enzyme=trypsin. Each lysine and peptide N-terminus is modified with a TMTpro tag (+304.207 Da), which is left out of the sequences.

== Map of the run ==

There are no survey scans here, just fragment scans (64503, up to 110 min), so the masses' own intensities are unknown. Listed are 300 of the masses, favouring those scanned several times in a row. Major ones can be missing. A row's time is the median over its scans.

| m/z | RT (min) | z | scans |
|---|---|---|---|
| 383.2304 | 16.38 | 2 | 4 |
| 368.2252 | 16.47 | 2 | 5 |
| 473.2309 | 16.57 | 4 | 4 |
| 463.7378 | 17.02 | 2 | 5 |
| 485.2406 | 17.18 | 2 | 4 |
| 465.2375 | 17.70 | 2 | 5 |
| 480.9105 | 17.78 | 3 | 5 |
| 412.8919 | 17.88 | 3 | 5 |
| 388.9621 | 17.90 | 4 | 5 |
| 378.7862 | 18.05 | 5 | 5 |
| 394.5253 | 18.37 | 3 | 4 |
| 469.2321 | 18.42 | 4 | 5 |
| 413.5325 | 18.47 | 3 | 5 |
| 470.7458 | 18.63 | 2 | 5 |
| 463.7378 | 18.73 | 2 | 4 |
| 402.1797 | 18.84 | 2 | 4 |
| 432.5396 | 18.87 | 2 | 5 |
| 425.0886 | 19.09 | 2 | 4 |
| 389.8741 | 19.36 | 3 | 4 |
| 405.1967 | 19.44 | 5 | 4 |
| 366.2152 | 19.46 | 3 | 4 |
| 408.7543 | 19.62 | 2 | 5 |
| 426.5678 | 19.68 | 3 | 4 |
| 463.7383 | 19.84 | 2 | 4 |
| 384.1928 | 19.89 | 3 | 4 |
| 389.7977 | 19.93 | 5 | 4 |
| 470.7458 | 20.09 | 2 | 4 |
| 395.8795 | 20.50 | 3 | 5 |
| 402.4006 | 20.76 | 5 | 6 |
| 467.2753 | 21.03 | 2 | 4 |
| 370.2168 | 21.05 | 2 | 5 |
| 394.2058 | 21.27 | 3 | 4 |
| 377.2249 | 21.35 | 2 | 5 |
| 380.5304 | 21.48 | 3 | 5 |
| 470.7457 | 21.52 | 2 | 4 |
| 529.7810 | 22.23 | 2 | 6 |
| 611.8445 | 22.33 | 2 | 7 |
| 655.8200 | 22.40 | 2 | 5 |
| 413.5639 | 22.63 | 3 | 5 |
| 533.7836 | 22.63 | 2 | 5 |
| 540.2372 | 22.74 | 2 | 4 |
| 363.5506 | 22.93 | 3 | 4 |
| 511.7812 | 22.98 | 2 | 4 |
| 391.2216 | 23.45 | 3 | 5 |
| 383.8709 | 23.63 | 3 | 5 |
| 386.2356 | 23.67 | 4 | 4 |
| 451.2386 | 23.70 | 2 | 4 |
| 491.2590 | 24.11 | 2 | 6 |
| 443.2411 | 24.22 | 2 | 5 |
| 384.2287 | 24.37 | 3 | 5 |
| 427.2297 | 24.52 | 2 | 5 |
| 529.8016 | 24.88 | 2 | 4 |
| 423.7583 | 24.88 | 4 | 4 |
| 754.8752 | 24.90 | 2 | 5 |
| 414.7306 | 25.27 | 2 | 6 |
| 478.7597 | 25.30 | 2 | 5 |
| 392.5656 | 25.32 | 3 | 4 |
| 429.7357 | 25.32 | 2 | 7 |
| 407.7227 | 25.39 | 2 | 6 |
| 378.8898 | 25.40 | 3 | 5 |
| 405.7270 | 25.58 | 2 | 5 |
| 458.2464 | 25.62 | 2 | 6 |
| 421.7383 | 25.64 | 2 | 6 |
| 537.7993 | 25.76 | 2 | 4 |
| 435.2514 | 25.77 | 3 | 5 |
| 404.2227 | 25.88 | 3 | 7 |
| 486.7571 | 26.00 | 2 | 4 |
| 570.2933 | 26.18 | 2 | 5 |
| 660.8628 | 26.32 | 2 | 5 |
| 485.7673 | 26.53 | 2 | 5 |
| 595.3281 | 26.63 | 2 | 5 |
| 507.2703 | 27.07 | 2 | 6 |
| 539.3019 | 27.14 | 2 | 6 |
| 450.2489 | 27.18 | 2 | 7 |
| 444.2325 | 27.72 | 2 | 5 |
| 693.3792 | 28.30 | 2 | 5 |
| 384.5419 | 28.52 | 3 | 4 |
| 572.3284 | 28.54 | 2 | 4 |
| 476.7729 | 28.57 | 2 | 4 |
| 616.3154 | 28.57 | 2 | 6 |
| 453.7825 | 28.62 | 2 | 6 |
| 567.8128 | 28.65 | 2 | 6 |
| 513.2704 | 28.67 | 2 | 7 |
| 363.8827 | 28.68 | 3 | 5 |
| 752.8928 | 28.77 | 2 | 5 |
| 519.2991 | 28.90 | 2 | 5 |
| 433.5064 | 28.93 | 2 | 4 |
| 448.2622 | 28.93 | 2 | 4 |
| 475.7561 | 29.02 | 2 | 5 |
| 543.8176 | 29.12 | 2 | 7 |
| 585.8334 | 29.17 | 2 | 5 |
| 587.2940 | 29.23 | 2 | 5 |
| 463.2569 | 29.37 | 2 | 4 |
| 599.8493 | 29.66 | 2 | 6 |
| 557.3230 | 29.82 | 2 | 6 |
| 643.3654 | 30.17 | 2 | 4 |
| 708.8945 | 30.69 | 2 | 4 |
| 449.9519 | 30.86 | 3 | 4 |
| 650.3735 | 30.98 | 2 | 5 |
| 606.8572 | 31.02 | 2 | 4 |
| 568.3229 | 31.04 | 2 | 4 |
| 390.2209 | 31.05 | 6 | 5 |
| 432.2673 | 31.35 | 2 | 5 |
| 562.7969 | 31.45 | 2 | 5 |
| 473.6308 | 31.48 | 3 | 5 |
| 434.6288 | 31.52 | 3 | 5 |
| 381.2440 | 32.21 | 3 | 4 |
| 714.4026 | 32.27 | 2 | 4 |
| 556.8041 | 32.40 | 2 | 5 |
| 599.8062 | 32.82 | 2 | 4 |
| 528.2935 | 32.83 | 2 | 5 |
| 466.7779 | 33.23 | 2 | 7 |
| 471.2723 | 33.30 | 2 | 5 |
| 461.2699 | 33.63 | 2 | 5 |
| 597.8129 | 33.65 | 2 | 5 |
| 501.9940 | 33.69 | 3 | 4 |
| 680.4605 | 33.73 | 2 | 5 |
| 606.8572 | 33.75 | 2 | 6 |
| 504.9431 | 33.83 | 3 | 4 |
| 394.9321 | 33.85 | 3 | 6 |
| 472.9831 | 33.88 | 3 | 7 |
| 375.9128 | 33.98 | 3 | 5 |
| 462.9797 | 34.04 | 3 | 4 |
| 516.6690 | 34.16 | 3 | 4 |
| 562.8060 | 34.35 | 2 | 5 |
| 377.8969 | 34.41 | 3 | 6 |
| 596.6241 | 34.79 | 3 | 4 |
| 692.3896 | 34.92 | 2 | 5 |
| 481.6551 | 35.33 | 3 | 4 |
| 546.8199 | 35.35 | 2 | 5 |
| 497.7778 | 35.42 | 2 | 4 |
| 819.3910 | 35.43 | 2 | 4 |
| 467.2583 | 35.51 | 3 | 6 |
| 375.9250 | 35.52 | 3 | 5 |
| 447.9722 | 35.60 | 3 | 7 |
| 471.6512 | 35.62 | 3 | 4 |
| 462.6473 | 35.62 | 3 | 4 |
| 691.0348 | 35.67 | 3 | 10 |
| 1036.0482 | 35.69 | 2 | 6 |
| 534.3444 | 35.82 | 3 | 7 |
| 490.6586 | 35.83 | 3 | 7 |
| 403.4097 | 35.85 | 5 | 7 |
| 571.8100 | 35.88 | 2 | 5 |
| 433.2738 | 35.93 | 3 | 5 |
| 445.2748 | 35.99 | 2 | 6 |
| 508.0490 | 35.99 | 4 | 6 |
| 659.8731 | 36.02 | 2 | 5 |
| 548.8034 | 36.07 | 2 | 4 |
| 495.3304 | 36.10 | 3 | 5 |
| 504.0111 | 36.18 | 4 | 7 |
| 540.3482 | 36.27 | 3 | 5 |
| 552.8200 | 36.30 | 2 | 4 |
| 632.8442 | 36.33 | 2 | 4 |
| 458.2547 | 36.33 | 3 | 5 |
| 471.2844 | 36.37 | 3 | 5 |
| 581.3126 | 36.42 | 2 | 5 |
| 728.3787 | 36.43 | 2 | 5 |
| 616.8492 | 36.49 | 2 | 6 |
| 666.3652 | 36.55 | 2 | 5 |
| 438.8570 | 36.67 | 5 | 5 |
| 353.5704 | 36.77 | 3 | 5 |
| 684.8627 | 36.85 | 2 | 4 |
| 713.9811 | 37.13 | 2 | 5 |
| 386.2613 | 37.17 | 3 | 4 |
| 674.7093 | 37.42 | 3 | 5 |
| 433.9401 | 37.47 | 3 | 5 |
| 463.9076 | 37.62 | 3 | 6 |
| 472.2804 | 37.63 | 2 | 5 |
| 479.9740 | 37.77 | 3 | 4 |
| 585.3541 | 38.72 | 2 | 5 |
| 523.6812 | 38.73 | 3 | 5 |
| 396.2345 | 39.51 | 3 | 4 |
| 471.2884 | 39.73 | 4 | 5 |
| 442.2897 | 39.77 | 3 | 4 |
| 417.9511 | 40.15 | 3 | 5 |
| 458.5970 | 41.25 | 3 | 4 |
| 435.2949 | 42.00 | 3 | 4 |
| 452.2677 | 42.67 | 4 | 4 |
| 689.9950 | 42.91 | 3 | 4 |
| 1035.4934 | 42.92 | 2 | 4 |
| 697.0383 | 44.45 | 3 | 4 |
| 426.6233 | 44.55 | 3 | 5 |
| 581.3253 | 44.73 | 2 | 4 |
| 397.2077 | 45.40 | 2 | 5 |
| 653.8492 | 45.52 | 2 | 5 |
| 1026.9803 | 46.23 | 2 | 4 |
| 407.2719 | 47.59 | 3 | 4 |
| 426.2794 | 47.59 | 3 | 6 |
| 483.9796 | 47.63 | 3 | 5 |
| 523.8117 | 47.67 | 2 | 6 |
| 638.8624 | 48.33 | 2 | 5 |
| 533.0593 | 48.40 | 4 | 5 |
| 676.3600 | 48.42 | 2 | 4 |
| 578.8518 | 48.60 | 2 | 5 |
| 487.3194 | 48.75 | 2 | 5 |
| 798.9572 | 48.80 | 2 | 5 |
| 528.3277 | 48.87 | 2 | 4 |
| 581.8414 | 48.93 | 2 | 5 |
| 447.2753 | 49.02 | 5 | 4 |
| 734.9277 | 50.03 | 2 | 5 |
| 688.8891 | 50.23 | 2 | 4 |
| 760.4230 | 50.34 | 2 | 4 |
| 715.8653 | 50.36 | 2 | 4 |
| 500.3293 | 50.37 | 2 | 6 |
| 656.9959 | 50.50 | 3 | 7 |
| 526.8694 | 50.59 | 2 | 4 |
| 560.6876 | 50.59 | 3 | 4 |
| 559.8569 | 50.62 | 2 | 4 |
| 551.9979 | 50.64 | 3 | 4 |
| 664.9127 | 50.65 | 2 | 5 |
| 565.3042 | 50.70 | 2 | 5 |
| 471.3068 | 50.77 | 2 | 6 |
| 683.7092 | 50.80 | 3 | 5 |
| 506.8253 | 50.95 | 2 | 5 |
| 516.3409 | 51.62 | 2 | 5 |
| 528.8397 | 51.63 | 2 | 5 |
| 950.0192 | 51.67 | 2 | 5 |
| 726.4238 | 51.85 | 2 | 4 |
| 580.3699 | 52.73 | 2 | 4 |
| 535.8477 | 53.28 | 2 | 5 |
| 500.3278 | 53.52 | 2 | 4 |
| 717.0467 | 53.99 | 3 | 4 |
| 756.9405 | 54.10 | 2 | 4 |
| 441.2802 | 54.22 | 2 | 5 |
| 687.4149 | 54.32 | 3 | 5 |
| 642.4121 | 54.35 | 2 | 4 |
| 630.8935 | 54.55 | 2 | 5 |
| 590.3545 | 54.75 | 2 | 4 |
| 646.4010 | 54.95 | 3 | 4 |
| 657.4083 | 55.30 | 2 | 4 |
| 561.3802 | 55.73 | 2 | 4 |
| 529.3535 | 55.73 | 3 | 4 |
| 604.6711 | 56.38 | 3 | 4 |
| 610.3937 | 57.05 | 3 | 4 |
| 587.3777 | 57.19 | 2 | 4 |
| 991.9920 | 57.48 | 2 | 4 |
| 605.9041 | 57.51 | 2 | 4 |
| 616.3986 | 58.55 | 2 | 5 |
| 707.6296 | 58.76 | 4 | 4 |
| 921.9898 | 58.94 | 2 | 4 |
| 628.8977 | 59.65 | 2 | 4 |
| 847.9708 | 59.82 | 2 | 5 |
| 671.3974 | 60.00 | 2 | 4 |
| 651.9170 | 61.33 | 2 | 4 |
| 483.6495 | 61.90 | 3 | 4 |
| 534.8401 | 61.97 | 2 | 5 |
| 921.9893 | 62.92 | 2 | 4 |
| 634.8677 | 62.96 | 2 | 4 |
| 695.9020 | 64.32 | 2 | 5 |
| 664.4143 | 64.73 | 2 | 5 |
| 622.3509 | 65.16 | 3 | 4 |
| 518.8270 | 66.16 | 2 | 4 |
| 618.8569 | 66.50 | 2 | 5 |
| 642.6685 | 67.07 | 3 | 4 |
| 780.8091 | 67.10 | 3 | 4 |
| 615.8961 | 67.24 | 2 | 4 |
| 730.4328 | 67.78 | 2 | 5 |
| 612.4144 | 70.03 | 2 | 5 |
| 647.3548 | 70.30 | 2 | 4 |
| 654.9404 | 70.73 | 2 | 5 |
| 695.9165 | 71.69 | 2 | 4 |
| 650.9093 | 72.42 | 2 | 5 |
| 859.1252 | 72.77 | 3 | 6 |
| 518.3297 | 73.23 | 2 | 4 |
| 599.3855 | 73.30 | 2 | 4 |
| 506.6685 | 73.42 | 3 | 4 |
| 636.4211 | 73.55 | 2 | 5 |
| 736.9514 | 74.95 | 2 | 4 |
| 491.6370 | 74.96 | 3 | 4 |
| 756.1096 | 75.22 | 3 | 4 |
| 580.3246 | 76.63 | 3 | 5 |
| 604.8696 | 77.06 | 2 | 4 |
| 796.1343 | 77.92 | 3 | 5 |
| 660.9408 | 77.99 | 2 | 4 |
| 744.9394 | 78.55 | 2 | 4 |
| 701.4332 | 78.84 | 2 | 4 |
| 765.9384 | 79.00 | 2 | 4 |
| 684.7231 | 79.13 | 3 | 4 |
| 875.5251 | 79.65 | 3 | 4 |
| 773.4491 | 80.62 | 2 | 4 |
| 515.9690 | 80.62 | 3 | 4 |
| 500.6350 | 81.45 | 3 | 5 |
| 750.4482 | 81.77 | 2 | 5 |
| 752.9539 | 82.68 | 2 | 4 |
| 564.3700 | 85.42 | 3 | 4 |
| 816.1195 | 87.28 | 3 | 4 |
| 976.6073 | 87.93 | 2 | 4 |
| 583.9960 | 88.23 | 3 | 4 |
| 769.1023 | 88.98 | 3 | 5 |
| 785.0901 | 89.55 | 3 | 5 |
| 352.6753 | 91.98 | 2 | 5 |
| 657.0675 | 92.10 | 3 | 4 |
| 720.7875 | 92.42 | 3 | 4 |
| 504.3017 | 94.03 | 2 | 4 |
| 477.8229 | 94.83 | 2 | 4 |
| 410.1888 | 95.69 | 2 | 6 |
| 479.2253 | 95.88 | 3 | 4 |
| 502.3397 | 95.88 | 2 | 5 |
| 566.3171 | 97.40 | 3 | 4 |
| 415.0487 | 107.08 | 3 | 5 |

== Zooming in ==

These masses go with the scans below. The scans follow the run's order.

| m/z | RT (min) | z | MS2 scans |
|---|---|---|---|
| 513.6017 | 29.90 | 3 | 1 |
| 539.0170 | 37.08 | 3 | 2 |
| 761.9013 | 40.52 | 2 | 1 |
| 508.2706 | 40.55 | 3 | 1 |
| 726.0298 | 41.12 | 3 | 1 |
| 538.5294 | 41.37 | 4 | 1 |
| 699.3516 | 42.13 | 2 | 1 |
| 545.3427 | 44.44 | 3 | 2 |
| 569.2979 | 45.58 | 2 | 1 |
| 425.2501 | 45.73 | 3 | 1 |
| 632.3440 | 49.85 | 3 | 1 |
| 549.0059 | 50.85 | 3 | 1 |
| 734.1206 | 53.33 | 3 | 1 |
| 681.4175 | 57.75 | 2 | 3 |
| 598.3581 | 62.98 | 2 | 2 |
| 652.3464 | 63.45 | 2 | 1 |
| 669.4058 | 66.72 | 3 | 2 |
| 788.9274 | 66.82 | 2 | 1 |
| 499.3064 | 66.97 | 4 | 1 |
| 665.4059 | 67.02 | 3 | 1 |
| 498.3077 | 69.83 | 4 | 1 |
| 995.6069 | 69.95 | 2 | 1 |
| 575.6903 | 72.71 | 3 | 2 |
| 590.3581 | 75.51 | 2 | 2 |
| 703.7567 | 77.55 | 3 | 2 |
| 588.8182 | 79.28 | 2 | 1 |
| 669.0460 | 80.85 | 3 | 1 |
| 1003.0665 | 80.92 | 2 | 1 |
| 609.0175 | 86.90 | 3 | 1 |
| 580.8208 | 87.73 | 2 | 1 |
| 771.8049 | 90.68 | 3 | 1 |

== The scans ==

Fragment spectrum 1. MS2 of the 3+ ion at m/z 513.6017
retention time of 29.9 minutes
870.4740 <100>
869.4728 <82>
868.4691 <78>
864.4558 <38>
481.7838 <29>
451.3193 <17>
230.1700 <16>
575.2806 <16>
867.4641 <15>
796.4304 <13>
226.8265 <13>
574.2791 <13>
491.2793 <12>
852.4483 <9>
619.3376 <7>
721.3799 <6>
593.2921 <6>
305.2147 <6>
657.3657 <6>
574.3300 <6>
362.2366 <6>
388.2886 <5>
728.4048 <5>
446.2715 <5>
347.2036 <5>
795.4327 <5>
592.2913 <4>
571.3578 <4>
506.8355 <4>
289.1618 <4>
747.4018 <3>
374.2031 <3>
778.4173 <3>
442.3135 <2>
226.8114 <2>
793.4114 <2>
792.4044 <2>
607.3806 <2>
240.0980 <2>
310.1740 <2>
Candidate: GEQQAM(+15.99)QVATR
Certainty: 90%
Peaks accounted for:
- 305.21: tag ion
- 347.20: y_3
- 362.24: b_1
- 446.27: y_4
- 491.28: b_2
- 574.33: y_5
- 619.34: b_3
- 657.37: y_6-CH4SO
- 728.40: y_7-CH4SO
- 747.40: b_4
- 792.40: y_7

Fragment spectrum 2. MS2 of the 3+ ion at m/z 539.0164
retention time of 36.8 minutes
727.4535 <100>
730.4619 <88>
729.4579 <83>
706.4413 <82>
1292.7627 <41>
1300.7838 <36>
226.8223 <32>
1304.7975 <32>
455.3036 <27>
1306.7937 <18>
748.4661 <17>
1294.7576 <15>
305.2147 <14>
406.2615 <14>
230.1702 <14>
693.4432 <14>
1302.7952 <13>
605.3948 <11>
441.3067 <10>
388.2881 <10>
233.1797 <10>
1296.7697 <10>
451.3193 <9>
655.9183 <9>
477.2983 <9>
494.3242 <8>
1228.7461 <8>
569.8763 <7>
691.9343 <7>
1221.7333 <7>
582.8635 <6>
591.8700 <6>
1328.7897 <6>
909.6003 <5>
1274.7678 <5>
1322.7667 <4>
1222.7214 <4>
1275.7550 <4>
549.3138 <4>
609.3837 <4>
Candidate: TAKPASK
Certainty: 99%
Peaks accounted for:
- 305.21: tag ion
- 406.26: b_1
- 451.32: y_1
- 455.30: b_3²⁺
- 477.30: b_2
- 569.88: y_5²⁺
- 582.86: b_6²⁺
- 605.39: y_6²⁺
- 609.38: y_3
- 706.44: y_4
- 909.60: b_3

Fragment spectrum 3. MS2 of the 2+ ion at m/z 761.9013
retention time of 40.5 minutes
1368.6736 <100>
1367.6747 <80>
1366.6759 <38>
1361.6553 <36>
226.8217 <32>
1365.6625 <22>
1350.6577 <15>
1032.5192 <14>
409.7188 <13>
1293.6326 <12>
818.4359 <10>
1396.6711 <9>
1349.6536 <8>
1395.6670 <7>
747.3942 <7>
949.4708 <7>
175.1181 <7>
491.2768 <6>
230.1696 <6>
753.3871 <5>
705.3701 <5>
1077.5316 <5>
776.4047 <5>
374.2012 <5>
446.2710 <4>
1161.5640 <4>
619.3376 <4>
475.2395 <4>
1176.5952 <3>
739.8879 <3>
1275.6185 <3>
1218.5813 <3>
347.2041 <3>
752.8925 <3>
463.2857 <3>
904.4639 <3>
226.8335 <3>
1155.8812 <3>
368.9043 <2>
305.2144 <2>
Compared with scan 1, the neutral mass is about 16.00 Da lighter. Shared peaks include scan 1's b_2, b_3, b_4, y_3 and y_4. Shifted by that mass: scan 1's y_7 to 776.40.
Candidate: GEQQAMQVATR
Certainty: 99%
Peaks accounted for:
- 175.12: y_1
- 305.21: tag ion
- 347.20: y_3
- 446.27: y_4
- 463.29: a_2
- 491.28: b_2
- 619.34: b_3
- 705.37: y_6
- 747.39: b_4
- 752.89: parent-H2O²⁺
- 753.39: parent-NH3²⁺
- 776.40: y_7
- 818.44: b_5
- 904.46: y_8
- 949.47: b_6
- 1032.52: y_9
- 1077.53: b_7
- 1161.56: y_10
- 1176.60: b_8

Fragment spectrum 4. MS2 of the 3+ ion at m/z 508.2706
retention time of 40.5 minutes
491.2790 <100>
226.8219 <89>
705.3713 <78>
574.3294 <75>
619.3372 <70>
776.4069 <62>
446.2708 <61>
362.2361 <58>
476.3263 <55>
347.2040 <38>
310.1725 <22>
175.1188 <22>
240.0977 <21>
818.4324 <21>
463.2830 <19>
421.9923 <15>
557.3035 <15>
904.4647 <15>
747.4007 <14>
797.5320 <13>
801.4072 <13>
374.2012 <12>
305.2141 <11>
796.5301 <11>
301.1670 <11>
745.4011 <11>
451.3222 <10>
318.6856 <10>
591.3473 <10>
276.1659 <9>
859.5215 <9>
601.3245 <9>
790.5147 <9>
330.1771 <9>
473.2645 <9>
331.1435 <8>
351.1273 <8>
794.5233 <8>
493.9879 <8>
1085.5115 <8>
Same neutral mass as scan 3, at another charge and at about the same time. The peaks in common include scan 3's b_4, b_5, y_1, y_3, y_4, y_6, y_7 and y_8.
Candidate: GEQQAMQVATR
Certainty: 99%
Peaks accounted for:
- 175.12: y_1
- 276.17: y_2
- 305.21: tag ion
- 330.18: y_3-NH3
- 331.14: internal QAM
- 347.20: y_3
- 362.24: b_1
- 446.27: y_4
- 463.28: a_2
- 473.26: b_2-H2O
- 491.28: b_2
- 557.30: y_5-NH3
- 574.33: y_5
- 591.35: a_3
- 601.32: b_3-H2O
- 619.34: b_3
- 705.37: y_6
- 747.40: b_4
- 776.41: y_7
- 801.41: b_5-NH3
- 818.43: b_5
- 904.46: y_8

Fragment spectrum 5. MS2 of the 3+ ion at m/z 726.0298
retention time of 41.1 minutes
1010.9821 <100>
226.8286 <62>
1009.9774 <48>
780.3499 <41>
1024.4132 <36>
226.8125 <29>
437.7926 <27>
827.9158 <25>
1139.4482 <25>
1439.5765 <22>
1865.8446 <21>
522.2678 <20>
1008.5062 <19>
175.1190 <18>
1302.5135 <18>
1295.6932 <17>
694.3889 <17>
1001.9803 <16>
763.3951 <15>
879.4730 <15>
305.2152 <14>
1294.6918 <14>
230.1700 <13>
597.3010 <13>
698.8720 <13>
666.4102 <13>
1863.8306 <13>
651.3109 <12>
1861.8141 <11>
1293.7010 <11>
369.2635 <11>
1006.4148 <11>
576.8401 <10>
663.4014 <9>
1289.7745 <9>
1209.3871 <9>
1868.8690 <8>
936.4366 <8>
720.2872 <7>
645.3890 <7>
Candidate: KHYDEDEEFAER
Certainty: 99%
Peaks accounted for:
- 175.12: y_1
- 305.22: tag ion
- 369.26: b_1²⁺
- 437.79: b_2²⁺
- 522.27: y_4
- 576.84: b_4²⁺
- 651.31: y_5
- 698.87: b_6²⁺
- 720.29: y_11²⁺
- 763.40: b_7²⁺
- 780.35: y_6
- 827.92: b_8²⁺
- 1006.41: y_8-H2O
- 1024.41: y_8
- 1139.45: y_9
- 1302.51: y_10
- 1439.58: y_11

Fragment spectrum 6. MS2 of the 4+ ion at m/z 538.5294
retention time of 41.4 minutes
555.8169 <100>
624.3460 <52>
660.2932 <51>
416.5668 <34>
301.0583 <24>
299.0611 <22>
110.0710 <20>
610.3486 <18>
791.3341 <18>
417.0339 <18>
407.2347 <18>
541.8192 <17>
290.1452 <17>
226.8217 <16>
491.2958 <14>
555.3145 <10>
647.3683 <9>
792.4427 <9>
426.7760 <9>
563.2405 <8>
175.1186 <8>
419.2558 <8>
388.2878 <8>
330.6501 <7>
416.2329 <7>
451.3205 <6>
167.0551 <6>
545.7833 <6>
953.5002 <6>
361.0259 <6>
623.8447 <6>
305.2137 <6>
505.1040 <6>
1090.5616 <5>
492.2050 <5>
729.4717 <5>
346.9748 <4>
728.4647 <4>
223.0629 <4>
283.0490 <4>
Candidate: KDEEHIMPASDDR
Certainty: 99%
Peaks accounted for:
- 110.07: imm. H
- 175.12: y_1
- 290.15: y_2
- 305.21: tag ion
- 330.65: y_6²⁺
- 416.57: b_5³⁺
- 426.78: b_2²⁺
- 491.30: b_3²⁺
- 492.21: y_4
- 555.82: b_4²⁺
- 563.24: y_5
- 624.35: b_5²⁺
- 660.29: y_6
- 791.33: y_7

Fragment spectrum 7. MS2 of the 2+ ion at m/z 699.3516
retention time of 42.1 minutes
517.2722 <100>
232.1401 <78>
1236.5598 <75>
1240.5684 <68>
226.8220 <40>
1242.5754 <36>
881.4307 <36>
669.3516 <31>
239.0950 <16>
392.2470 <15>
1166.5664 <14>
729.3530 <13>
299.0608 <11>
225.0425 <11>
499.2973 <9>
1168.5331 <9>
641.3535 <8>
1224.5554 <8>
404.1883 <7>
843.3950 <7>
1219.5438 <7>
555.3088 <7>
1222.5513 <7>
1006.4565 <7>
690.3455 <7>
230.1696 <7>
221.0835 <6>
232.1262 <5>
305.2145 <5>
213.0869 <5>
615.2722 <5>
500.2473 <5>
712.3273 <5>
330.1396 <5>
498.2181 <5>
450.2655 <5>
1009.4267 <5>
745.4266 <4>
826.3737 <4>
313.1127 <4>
Candidate: SYNPDLGDGR
Certainty: 99%
Peaks accounted for:
- 213.09: internal PD
- 232.14: y_2
- 305.21: tag ion
- 330.14: y_3-NH3
- 392.25: b_1
- 404.19: y_4
- 498.22: internal PDLGD
- 500.25: y_5-NH3
- 517.27: y_5
- 555.31: b_2
- 615.27: y_6-NH3
- 641.35: a_3
- 669.35: b_3
- 690.35: parent-H2O²⁺
- 712.33: y_7-NH3
- 729.35: y_7
- 826.37: y_8-NH3
- 843.40: y_8
- 881.43: b_5
- 1006.46: y_9
- 1166.57: b_8

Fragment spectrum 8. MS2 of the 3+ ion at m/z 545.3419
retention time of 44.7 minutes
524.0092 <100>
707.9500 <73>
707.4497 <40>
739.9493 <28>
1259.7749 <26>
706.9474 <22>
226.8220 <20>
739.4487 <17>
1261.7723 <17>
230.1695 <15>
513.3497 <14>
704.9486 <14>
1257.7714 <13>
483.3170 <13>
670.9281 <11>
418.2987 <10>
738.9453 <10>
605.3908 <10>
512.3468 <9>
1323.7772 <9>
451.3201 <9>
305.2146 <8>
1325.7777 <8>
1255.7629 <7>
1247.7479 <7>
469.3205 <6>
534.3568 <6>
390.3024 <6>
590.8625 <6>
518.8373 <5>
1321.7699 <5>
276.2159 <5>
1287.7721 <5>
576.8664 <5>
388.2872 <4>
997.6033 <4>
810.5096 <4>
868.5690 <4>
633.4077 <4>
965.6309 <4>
Candidate: no confident match

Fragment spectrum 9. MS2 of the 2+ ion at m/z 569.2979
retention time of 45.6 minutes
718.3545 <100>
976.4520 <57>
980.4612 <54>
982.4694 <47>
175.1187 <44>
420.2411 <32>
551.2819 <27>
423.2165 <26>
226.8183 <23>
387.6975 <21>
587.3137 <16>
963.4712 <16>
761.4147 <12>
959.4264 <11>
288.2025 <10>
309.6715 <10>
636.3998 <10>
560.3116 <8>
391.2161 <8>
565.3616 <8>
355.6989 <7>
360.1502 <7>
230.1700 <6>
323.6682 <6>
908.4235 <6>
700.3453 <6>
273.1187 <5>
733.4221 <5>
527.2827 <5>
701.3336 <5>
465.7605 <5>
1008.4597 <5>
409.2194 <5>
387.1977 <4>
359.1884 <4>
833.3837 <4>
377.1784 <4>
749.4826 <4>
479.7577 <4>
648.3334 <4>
Candidate: DMPLSDR
Certainty: 98%
Peaks accounted for:
- 175.12: y_1
- 273.12: y_2-NH3
- 360.15: y_3-NH3
- 377.18: y_3
- 420.24: b_1
- 551.28: b_2
- 587.31: y_5
- 648.33: b_3
- 700.35: y_6-H2O
- 701.33: y_6-NH3
- 718.35: y_6
- 733.42: a_4
- 761.41: b_4
- 963.47: b_6

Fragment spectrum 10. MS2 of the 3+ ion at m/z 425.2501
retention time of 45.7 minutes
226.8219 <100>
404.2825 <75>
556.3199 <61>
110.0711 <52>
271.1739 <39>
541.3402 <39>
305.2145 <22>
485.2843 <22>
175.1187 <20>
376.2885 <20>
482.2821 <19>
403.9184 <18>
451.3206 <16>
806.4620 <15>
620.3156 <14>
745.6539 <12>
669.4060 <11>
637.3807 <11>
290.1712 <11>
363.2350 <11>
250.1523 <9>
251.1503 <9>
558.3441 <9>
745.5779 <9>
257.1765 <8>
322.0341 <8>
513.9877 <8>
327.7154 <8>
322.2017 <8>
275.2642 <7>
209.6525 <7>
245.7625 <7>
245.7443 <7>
Candidate: VHLANIM(+15.99)R
Certainty: 95%
Peaks accounted for:
- 110.07: imm. H
- 175.12: y_1
- 251.15: internal HL
- 271.17: b_2²⁺
- 305.21: tag ion
- 327.72: b_3²⁺
- 363.24: b_4²⁺
- 376.29: a_1
- 403.92: parent-CH4SO³⁺
- 404.28: b_1
- 485.28: y_4-CH4SO
- 541.34: b_2
- 556.32: y_5-CH4SO
- 620.32: y_5
- 669.41: y_6-CH4SO
- 806.46: y_7-CH4SO

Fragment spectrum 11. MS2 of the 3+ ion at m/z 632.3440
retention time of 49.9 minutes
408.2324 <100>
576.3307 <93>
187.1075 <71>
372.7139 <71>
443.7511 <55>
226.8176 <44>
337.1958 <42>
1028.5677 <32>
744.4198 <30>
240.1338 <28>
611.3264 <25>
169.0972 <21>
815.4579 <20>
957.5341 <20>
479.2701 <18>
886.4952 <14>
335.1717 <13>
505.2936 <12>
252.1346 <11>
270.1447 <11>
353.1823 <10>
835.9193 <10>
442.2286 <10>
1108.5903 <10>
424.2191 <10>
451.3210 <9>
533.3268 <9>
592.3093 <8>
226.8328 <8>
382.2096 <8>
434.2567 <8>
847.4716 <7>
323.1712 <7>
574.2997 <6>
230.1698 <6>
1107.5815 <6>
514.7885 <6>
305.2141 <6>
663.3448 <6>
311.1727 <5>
Candidate: EAAPAAAAAPAAPATTAPA
Certainty: 99%
Peaks accounted for:
- 169.10: y_2-H2O
- 187.11: y_2
- 240.13: y_3-H2O
- 252.13: internal PAT-H2O
- 270.14: internal PAT
- 305.21: tag ion
- 311.17: internal AAPA
- 382.21: internal PAAAA
- 434.26: b_1
- 442.23: y_5-H2O
- 505.29: b_2
- 576.33: b_3
- 744.42: b_5
- 815.46: b_6
- 886.50: b_7
- 957.53: b_8
- 1028.57: b_9

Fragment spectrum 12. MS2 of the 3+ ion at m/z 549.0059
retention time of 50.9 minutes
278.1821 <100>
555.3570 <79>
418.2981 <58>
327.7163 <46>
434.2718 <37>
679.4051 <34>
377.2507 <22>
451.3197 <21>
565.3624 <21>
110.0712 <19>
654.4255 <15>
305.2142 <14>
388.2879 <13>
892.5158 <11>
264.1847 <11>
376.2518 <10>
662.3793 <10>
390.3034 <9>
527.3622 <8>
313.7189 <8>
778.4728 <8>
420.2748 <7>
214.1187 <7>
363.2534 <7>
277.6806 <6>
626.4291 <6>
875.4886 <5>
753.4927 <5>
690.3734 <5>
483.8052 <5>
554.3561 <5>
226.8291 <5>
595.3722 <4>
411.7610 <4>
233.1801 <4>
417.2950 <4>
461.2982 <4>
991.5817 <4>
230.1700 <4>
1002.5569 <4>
Candidate: IHVVNVNNK
Certainty: 99%
Peaks accounted for:
- 110.07: imm. H
- 214.12: internal VN
- 278.18: b_2²⁺
- 305.21: tag ion
- 327.72: b_3²⁺
- 377.25: b_4²⁺
- 390.30: a_1
- 418.30: b_1
- 434.27: b_5²⁺
- 451.32: y_1
- 483.81: b_6²⁺
- 527.36: a_2
- 555.36: b_2
- 565.36: y_2
- 626.43: a_3
- 654.43: b_3
- 662.38: y_3-NH3
- 679.41: y_3
- 753.49: b_4
- 778.47: y_4
- 875.49: y_5-NH3
- 892.52: y_5
- 991.58: y_6

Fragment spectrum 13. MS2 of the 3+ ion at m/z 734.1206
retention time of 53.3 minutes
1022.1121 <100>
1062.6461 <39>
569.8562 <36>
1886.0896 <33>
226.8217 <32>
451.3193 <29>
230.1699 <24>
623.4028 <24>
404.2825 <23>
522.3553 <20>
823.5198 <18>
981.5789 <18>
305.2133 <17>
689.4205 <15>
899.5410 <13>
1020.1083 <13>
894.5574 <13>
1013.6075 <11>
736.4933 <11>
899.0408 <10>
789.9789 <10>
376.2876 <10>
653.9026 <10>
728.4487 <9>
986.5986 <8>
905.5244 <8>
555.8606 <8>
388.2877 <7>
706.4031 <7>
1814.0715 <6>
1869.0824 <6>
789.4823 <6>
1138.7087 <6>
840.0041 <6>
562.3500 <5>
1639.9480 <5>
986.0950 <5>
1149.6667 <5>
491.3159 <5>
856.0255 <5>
Candidate: VSNTKPAASLTAK
Certainty: 99%
Peaks accounted for:
- 305.21: tag ion
- 376.29: a_1
- 404.28: b_1
- 451.32: y_1
- 491.32: b_2
- 522.36: y_2
- 569.86: b_5²⁺
- 623.40: y_3
- 653.90: b_7²⁺
- 689.42: b_8²⁺
- 706.40: b_4
- 728.45: parent-NH3³⁺
- 736.49: y_4
- 789.48: b_10²⁺
- 789.98: b_10²⁺ 13C
- 823.52: y_5
- 840.00: b_11²⁺
- 894.56: y_6
- 899.04: y_12²⁺
- 899.54: y_12²⁺ 13C
- 1062.65: y_8
- 1138.71: b_5

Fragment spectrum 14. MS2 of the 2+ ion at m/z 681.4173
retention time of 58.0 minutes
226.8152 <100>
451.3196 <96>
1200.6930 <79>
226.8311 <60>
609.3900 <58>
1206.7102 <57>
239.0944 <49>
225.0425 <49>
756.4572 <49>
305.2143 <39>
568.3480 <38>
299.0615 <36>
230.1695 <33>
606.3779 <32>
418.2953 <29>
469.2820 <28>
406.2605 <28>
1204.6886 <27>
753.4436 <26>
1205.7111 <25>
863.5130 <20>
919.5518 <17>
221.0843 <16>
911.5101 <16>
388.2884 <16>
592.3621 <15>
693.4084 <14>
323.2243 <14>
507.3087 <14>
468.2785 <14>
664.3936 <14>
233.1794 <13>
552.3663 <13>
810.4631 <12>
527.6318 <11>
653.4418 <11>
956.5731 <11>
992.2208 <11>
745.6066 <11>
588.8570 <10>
Candidate: TTVFGTK
Certainty: 99%
Peaks accounted for:
- 305.21: tag ion
- 406.26: b_1
- 451.32: y_1
- 507.31: b_2
- 552.37: y_2
- 592.36: y_3-NH3
- 606.38: b_3
- 609.39: y_3
- 753.44: b_4
- 756.46: y_4
- 810.46: b_5
- 911.51: b_6
- 956.57: y_6

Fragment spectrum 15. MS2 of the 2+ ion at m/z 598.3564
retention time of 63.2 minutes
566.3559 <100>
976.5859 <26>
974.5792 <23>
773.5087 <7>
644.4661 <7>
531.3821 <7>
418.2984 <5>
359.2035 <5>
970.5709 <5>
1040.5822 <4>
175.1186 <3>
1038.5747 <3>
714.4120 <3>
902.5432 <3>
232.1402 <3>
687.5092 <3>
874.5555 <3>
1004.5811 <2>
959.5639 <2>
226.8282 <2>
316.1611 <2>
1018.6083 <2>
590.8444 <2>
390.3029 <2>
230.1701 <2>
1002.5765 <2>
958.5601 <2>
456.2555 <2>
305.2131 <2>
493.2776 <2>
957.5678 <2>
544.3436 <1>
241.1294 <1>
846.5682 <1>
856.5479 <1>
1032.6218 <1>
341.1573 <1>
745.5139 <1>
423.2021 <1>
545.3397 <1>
Candidate: LLLETM(+15.99)R
Certainty: 90%
Peaks accounted for:
- 175.12: y_1
- 305.21: tag ion
- 359.20: y_3-CH4SO
- 390.30: a_1
- 418.30: b_1
- 423.20: y_3
- 531.38: b_2
- 566.36: parent-CH4SO²⁺
- 644.47: b_3
- 714.41: y_6-CH4SO
- 745.51: a_4
- 773.51: b_4
- 856.55: b_5-H2O
- 874.56: b_5

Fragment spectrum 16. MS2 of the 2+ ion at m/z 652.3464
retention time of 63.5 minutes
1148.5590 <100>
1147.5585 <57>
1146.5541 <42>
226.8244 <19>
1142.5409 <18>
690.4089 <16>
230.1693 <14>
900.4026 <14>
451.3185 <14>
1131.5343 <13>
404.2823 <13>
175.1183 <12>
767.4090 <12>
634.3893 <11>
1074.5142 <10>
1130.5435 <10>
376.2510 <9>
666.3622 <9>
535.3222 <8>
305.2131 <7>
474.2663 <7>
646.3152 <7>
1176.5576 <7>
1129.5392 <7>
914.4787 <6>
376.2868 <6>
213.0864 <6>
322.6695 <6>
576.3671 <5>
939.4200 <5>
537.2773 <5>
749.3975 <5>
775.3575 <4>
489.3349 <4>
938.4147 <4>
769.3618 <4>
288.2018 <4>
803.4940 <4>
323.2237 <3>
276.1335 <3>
Candidate: VMMTFQSR
Certainty: 99%
Peaks accounted for:
- 175.12: y_1
- 305.21: tag ion
- 376.29: a_1
- 404.28: b_1
- 535.32: b_2
- 537.28: y_4
- 666.36: b_3
- 749.40: b_4-H2O
- 767.41: b_4
- 769.36: y_6
- 900.40: y_7
- 914.48: b_5
Probably mixed in: ALSNPDLYEGDGELR, charge 3, m/z 651.67; its peaks: y_2 288.20, y_4 474.27, b_2 489.33, b_3 576.37, y_6 646.32, b_4 690.41, y_7 775.36, y_8 938.41

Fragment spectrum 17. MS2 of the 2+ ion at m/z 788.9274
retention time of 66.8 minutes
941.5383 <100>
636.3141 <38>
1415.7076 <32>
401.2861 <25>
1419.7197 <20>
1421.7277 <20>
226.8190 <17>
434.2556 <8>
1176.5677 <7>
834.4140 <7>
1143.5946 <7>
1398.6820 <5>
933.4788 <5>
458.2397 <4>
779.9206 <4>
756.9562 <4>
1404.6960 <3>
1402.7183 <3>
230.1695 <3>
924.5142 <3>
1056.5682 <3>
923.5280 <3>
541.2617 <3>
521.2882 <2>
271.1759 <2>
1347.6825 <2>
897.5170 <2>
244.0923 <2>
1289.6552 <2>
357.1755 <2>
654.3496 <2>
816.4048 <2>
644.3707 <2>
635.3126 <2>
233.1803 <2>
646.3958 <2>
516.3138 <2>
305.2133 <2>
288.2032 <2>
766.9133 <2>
Candidate: ESDPTVQDLLR
Certainty: 99%
Peaks accounted for:
- 244.09: internal QD
- 271.18: y_2-NH3
- 288.20: y_2
- 305.21: tag ion
- 357.18: internal QDL
- 401.29: y_3
- 434.26: b_1
- 516.31: y_4
- 521.29: b_2
- 541.26: internal PTVQD
- 636.31: b_3
- 644.37: y_5
- 779.92: parent-H2O²⁺
- 816.40: b_5-H2O
- 834.41: b_5
- 923.53: y_8-H2O
- 924.51: y_8-NH3
- 933.48: b_6
- 941.54: y_8
- 1056.57: y_9
- 1143.59: y_10
- 1176.57: b_8
- 1289.66: b_9

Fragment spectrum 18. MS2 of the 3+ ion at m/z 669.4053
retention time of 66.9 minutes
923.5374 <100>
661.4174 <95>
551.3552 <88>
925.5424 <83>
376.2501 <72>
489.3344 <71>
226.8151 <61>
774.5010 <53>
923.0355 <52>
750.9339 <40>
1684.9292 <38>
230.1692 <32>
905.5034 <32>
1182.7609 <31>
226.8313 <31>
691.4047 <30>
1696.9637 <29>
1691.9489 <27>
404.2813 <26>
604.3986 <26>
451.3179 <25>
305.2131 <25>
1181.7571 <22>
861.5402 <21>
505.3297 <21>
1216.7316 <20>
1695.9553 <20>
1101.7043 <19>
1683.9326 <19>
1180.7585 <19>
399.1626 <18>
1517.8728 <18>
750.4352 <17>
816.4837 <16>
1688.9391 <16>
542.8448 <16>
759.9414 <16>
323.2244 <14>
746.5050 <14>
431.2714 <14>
Candidate: AIW(+15.99)VDQGPVLKR
Certainty: 40%
Peaks accounted for:
- 305.21: tag ion
- 376.25: b_1
- 489.33: b_2
- 542.84: y_7-NH3²⁺
- 551.36: y_7²⁺
- 691.40: b_3
- 750.44: y_10-H2O²⁺
- 750.93: y_10-NH3²⁺
- 905.50: b_5
- 1101.70: y_7
- 1216.73: y_8
- 1517.87: y_10

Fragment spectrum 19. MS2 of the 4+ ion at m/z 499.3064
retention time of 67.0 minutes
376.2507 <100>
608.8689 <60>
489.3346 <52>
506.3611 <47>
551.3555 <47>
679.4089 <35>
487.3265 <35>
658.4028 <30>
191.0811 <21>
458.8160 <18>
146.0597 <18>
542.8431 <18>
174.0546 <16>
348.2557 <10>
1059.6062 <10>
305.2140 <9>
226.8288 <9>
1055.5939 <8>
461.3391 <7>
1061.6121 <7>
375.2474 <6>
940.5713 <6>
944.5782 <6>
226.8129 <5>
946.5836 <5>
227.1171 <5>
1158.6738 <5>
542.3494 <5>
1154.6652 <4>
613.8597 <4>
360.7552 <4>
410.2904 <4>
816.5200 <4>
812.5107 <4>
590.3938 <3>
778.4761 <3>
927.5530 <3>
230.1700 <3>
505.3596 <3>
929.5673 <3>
Candidate: AIW(+3.99)VDQGPVLKR
Certainty: 90%
Peaks accounted for:
- 305.21: tag ion
- 348.26: a_1
- 360.76: y_3²⁺
- 376.25: b_1
- 410.29: y_4²⁺
- 458.82: y_5²⁺
- 461.34: a_2
- 487.33: y_6²⁺
- 489.33: b_2
- 542.84: y_7-NH3²⁺
- 551.36: y_7²⁺
- 590.39: y_2-NH3
- 608.87: y_8²⁺
- 658.40: y_9²⁺
- 679.41: b_3
- 778.48: b_4

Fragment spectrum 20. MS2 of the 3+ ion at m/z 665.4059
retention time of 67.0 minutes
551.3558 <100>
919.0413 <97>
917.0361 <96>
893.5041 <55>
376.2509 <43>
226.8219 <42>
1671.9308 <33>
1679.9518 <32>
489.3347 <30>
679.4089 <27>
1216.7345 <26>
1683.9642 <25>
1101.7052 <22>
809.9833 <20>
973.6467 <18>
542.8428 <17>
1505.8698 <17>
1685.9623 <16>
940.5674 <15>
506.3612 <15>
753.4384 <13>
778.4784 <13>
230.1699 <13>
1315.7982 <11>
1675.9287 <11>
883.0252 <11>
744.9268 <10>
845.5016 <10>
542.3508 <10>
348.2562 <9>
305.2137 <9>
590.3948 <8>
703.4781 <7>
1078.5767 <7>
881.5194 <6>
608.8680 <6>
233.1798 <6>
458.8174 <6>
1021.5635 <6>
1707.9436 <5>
The same neutral mass as scan 19, in a different charge state and at about the same time. Shared peaks include scan 19's b_1, b_2, b_3, b_4, y_5²⁺, y_7²⁺ and y_8²⁺.
Candidate: AIW(+3.99)VDQGPVLKR
Certainty: 90%
Peaks accounted for:
- 305.21: tag ion
- 348.26: a_1
- 376.25: b_1
- 458.82: y_5²⁺
- 489.33: b_2
- 542.84: y_7-NH3²⁺
- 551.36: y_7²⁺
- 590.39: y_2-NH3
- 608.87: y_8²⁺
- 679.41: b_3
- 703.48: y_3-NH3
- 744.93: y_10-NH3²⁺
- 753.44: y_10²⁺
- 778.48: b_4
- 809.98: y_11²⁺
- 893.50: b_5
- 973.65: y_6
- 1021.56: b_6
- 1078.58: b_7
- 1101.71: y_7
- 1216.73: y_8
- 1315.80: y_9
- 1505.87: y_10

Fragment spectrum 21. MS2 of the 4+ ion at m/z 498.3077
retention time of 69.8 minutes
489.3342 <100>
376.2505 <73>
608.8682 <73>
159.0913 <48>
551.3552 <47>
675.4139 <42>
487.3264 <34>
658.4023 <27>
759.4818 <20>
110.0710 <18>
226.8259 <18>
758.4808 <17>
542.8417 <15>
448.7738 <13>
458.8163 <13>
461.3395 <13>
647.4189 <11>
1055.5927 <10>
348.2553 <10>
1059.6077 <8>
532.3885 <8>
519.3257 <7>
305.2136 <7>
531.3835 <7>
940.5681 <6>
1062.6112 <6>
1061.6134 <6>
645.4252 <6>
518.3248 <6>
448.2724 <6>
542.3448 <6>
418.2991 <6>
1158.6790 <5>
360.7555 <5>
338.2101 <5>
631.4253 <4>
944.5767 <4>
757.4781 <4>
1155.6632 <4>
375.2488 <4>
Compared with scan 20, this peptide measures about 3.99 Da lighter. The peaks in common include scan 20's b_1, b_2, y_5²⁺, y_7²⁺ and y_8²⁺. Moved by the same mass: scan 20's b_3 to 675.41.
Candidate: AIWVDQGPVLKR
Certainty: 99%
Peaks accounted for:
- 159.09: imm. W
- 305.21: tag ion
- 348.26: a_1
- 360.76: y_3²⁺
- 376.25: b_1
- 458.82: y_5²⁺
- 461.34: a_2
- 487.33: y_6²⁺
- 489.33: b_2
- 542.84: y_7-NH3²⁺
- 551.36: y_7²⁺
- 608.87: y_8²⁺
- 647.42: a_3
- 658.40: y_9²⁺
- 675.41: b_3

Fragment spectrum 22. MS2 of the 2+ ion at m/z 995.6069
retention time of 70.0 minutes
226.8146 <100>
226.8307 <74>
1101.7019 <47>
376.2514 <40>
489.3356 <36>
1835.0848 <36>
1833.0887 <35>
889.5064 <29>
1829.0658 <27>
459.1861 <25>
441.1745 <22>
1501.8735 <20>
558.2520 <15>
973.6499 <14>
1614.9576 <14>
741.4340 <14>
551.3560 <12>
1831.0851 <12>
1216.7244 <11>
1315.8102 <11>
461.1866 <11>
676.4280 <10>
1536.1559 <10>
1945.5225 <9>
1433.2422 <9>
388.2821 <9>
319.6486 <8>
The same neutral mass as scan 21, in a different charge state and at about the same time. Shared peaks include that scan's b_1, b_2 and y_7²⁺.
Candidate: AIWVDQGPVLKR
Certainty: 99%
Peaks accounted for:
- 376.25: b_1
- 489.34: b_2
- 551.36: y_7²⁺
- 889.51: b_5
- 973.65: y_6
- 1101.70: y_7
- 1216.72: y_8
- 1315.81: y_9
- 1501.87: y_10
- 1614.96: y_11

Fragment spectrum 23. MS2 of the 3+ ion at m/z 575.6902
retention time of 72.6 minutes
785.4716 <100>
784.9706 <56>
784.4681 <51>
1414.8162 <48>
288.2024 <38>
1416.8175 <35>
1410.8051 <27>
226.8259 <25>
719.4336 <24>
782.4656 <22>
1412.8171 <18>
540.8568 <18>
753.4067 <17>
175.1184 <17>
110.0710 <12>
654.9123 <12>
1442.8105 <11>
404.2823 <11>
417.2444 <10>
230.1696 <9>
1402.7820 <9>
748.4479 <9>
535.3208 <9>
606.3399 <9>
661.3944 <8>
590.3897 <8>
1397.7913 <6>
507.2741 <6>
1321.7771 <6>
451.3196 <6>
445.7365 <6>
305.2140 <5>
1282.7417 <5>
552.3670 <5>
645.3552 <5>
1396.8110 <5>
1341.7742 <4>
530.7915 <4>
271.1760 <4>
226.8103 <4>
Candidate: VMLKVEELR
Certainty: 99%
Peaks accounted for:
- 175.12: y_1
- 271.18: y_2-NH3
- 288.20: y_2
- 305.21: tag ion
- 404.28: b_1
- 417.24: y_3
- 535.32: b_2
- 540.86: b_4²⁺
- 590.39: b_5²⁺
- 645.36: y_5
- 654.91: b_6²⁺
- 661.39: y_8²⁺
- 719.43: b_7²⁺
- 1321.78: y_8

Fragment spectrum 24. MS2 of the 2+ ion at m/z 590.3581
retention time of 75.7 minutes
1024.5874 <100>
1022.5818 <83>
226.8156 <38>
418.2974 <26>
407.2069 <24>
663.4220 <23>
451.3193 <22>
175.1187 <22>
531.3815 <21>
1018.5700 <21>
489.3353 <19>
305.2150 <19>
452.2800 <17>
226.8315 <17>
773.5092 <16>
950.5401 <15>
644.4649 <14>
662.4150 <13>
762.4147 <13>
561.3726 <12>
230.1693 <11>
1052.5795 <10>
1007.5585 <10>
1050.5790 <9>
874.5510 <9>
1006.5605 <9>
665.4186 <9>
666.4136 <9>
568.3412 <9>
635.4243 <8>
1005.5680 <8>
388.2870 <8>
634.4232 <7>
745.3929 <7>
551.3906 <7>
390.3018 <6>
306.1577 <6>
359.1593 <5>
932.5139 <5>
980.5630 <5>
Against scan 15, the neutral mass is about 16.00 Da lighter. Recurring here: scan 15's b_1, b_2, b_3, b_4, b_5 and y_1. Moved by the same mass: scan 15's y_3 to 407.21.
Candidate: LLLETMR
Certainty: 99%
Peaks accounted for:
- 175.12: y_1
- 305.22: tag ion
- 306.16: y_2
- 390.30: a_1
- 407.21: y_3
- 418.30: b_1
- 531.38: b_2
- 644.46: b_3
- 745.39: y_6-NH3
- 762.41: y_6
- 773.51: b_4
- 874.55: b_5

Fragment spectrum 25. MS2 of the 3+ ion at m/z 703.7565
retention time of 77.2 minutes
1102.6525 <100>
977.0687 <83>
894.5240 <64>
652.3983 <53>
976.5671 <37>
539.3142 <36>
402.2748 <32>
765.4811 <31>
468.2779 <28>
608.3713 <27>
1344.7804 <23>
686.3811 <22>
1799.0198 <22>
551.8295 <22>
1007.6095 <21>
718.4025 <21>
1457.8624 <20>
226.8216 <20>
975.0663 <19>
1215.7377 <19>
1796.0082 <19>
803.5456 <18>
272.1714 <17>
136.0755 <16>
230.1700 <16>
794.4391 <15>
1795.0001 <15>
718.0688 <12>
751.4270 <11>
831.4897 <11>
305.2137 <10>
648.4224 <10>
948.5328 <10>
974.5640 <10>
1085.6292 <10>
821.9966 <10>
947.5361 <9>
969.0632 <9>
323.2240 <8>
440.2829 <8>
Candidate: YALLEIPSDKVPR
Certainty: 99%
Peaks accounted for:
- 136.08: imm. Y
- 272.17: y_2
- 305.21: tag ion
- 402.27: y_4²⁺
- 440.28: a_1
- 468.28: b_1
- 539.31: b_2
- 551.83: y_7²⁺
- 608.37: y_8²⁺
- 652.40: b_3
- 765.48: b_4
- 803.55: y_4
- 831.49: internal PSDKV
- 894.52: b_5
- 1007.61: b_6
- 1085.63: y_7-NH3
- 1102.65: y_7
- 1215.74: y_8
- 1344.78: y_9
- 1457.86: y_10

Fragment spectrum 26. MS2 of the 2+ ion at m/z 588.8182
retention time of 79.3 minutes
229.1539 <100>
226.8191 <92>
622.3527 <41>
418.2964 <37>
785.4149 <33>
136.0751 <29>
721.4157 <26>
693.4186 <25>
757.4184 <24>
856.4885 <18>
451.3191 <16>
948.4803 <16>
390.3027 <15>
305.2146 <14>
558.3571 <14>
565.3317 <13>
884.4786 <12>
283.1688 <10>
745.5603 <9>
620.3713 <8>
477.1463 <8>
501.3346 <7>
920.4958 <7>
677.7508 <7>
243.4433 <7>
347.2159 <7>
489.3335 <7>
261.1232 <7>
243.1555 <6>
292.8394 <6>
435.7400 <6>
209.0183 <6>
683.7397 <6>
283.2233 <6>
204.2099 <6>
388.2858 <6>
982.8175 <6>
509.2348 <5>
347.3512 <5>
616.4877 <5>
Candidate: LM(+15.99)GYYPI
Certainty: 90%
Could also be: LM(+15.99)GYYPL [5%]
These differ only by I and L, which have the same mass.
Peaks accounted for (top candidate):
- 136.08: imm. Y
- 229.15: y_2
- 261.12: internal YP
- 305.21: tag ion
- 390.30: a_1
- 418.30: b_1
- 501.33: b_2-CH4SO
- 558.36: b_3-CH4SO
- 565.33: b_2
- 622.35: b_3
- 721.42: b_4-CH4SO
- 757.42: a_4
- 785.41: b_4
- 884.48: b_5-CH4SO
- 948.48: b_5

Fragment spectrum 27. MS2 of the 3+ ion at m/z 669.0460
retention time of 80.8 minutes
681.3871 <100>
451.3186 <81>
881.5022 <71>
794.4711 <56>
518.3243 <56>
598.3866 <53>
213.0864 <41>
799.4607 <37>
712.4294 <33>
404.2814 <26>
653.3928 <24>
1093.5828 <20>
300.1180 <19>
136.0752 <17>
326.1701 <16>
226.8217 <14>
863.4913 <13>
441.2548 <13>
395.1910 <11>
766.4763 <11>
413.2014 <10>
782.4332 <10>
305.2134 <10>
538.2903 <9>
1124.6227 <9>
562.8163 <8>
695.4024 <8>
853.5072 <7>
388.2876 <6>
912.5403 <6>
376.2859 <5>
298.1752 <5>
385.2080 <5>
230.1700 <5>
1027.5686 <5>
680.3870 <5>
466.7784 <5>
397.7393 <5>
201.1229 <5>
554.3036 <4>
Candidate: VNYLSPDLSNFK
Certainty: 99%
Peaks accounted for:
- 136.08: imm. Y
- 201.12: internal LS
- 213.09: internal PD
- 298.18: internal LSP
- 300.12: internal SPD
- 305.21: tag ion
- 326.17: internal PDL
- 376.29: a_1
- 404.28: b_1
- 413.20: internal LSPD
- 451.32: y_1
- 518.32: b_2
- 554.30: y_7-NH3²⁺
- 562.82: y_7²⁺
- 598.39: y_2
- 653.39: a_3
- 681.39: b_3
- 695.40: y_3-NH3
- 712.43: y_3
- 766.48: a_4
- 782.43: y_4-NH3
- 794.47: b_4
- 799.46: y_4
- 853.51: a_5
- 863.49: b_5-H2O
- 881.50: b_5
- 912.54: y_5
- 1027.57: y_6
- 1093.58: b_7
- 1124.62: y_7

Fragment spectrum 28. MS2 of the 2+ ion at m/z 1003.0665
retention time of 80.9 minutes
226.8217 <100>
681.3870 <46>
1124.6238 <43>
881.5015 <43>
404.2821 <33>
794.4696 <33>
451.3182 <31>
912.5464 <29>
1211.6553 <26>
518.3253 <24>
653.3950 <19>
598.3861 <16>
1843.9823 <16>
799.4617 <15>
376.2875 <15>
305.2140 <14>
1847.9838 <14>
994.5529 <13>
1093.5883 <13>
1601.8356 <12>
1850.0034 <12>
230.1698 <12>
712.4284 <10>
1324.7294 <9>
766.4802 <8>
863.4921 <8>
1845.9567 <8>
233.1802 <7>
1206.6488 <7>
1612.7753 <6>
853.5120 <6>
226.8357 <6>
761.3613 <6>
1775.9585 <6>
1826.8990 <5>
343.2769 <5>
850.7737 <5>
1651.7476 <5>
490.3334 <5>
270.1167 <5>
The same neutral mass as scan 27, at another charge and at about the same time. Recurring here: scan 27's b_5, b_7, y_1, y_2, y_3, y_4, y_5 and y_7.
Candidate: VNYLSPDLSNFK
Certainty: 99%
Peaks accounted for:
- 305.21: tag ion
- 376.29: a_1
- 404.28: b_1
- 451.32: y_1
- 490.33: a_2
- 518.33: b_2
- 598.39: y_2
- 653.40: a_3
- 681.39: b_3
- 712.43: y_3
- 766.48: a_4
- 794.47: b_4
- 799.46: y_4
- 853.51: a_5
- 863.49: b_5-H2O
- 881.50: b_5
- 912.55: y_5
- 994.55: parent-NH3²⁺
- 1093.59: b_7
- 1124.62: y_7
- 1211.66: y_8
- 1324.73: y_9
- 1601.84: y_11

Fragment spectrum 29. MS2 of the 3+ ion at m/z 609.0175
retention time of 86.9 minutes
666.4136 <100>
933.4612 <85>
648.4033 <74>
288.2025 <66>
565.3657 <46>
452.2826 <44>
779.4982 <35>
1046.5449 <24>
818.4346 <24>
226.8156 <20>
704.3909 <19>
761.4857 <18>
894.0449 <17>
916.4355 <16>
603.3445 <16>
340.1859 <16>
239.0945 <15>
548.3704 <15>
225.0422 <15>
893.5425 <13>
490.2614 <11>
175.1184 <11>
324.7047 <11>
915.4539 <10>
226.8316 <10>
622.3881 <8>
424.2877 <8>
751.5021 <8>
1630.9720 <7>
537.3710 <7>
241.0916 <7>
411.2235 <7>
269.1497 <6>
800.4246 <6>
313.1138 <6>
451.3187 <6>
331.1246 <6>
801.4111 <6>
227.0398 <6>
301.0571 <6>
Candidate: FITIIN(+0.98)NTLSDIR
Certainty: 90%
Peaks accounted for:
- 175.12: y_1
- 288.20: y_2
- 313.11: internal N(+0.98)NT-H2O
- 331.12: internal N(+0.98)NT
- 424.29: a_1
- 452.28: b_1
- 490.26: y_4
- 537.37: a_2
- 565.37: b_2
- 603.34: y_5
- 648.40: b_3-H2O
- 666.41: b_3
- 704.39: y_6
- 751.50: a_4
- 761.49: b_4-H2O
- 779.50: b_4
- 800.42: y_7-H2O
- 801.41: y_7-NH3
- 818.43: y_7
- 915.45: y_8-H2O
- 916.44: y_8-NH3
- 933.46: y_8
- 1046.54: y_9

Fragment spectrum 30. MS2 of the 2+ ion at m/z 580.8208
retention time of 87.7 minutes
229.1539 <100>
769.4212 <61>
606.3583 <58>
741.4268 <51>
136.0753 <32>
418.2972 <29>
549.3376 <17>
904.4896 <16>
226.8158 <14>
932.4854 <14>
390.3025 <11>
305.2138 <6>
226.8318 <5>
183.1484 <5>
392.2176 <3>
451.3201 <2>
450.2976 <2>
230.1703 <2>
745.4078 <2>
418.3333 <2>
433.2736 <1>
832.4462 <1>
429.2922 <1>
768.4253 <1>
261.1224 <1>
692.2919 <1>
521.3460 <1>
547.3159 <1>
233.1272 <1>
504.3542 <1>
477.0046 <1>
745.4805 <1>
Compared with scan 26, this peptide measures about 15.99 Da lighter. Shared peaks include that scan's b_1 and y_2. Moved by the same mass: scan 26's b_2 to 549.34, b_3 to 606.36, b_4 to 769.42, b_5 to 932.49.
Candidate: LMGYYPI
Certainty: 90%
Could also be: LMGYYPL [5%]
These differ only by I and L, which have the same mass.
Peaks accounted for (top candidate):
- 136.08: imm. Y
- 229.15: y_2
- 233.13: internal YP-CO
- 261.12: internal YP
- 305.21: tag ion
- 390.30: a_1
- 392.22: y_3
- 418.30: b_1
- 521.35: a_2
- 549.34: b_2
- 606.36: b_3
- 741.43: a_4
- 769.42: b_4
- 904.49: a_5
- 932.49: b_5

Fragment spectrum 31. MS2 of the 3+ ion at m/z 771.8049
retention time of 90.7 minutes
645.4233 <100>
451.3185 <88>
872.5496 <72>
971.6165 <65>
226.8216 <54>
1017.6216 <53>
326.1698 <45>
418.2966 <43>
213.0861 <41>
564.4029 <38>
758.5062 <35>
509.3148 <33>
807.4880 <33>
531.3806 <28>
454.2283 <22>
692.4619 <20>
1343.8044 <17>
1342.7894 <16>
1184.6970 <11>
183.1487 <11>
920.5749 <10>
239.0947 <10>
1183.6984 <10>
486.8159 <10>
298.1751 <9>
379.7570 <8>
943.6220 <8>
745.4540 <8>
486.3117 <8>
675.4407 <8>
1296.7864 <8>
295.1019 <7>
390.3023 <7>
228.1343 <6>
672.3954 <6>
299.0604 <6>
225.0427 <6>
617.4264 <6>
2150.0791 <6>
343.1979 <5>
Candidate: ILNINVPDLPLDQIK
Certainty: 99%
Peaks accounted for:
- 213.09: internal PD
- 228.13: internal LN
- 326.17: internal PDL
- 390.30: a_1
- 418.30: b_1
- 451.32: y_1
- 454.23: internal PLDQ
- 509.31: y_6²⁺
- 531.38: b_2
- 564.40: y_2
- 617.43: a_3
- 645.42: b_3
- 675.44: y_3-NH3
- 692.46: y_3
- 758.51: b_4
- 807.49: y_4
- 872.55: b_5
- 920.57: y_5
- 943.62: a_6
- 971.62: b_6
- 1017.62: y_6
- 1183.70: b_8
- 1184.70: b_8 13C
- 1296.79: b_9
- 1342.79: y_9
- 1343.80: y_9 13C

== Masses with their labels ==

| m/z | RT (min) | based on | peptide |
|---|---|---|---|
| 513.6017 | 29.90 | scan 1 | GEQQAM(+15.99)QVATR |
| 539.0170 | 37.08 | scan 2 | TAKPASK |
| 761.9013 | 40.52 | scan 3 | GEQQAMQVATR |
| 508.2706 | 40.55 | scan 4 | GEQQAMQVATR |
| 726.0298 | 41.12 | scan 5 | KHYDEDEEFAER |
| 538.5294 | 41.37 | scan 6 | KDEEHIMPASDDR |
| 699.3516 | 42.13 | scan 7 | SYNPDLGDGR |
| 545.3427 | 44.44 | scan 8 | unknown |
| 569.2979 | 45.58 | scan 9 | DMPLSDR |
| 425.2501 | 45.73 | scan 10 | VHLANIM(+15.99)R |
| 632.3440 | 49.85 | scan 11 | EAAPAAAAAPAAPATTAPA |
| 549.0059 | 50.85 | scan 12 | IHVVNVNNK |
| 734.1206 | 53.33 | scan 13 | VSNTKPAASLTAK |
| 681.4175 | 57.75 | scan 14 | TTVFGTK |
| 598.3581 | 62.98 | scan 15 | LLLETM(+15.99)R |
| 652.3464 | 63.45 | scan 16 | VMMTFQSR |
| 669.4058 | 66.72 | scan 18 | AIW(+15.99)VDQGPVLKR (only a guess) |
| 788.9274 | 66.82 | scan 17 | ESDPTVQDLLR |
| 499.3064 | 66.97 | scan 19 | AIW(+3.99)VDQGPVLKR |
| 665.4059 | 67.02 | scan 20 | AIW(+3.99)VDQGPVLKR |
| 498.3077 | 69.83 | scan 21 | AIWVDQGPVLKR |
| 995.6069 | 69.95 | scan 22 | AIWVDQGPVLKR |
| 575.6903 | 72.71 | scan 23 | VMLKVEELR |
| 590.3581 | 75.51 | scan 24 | LLLETMR |
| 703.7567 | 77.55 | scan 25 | YALLEIPSDKVPR |
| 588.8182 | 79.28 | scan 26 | LM(+15.99)GYYPI |
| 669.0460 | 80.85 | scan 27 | VNYLSPDLSNFK |
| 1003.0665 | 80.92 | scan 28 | VNYLSPDLSNFK |
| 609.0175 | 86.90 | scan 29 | FITIIN(+0.98)NTLSDIR |
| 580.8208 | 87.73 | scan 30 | LMGYYPI |
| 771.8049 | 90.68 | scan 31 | ILNINVPDLPLDQIK |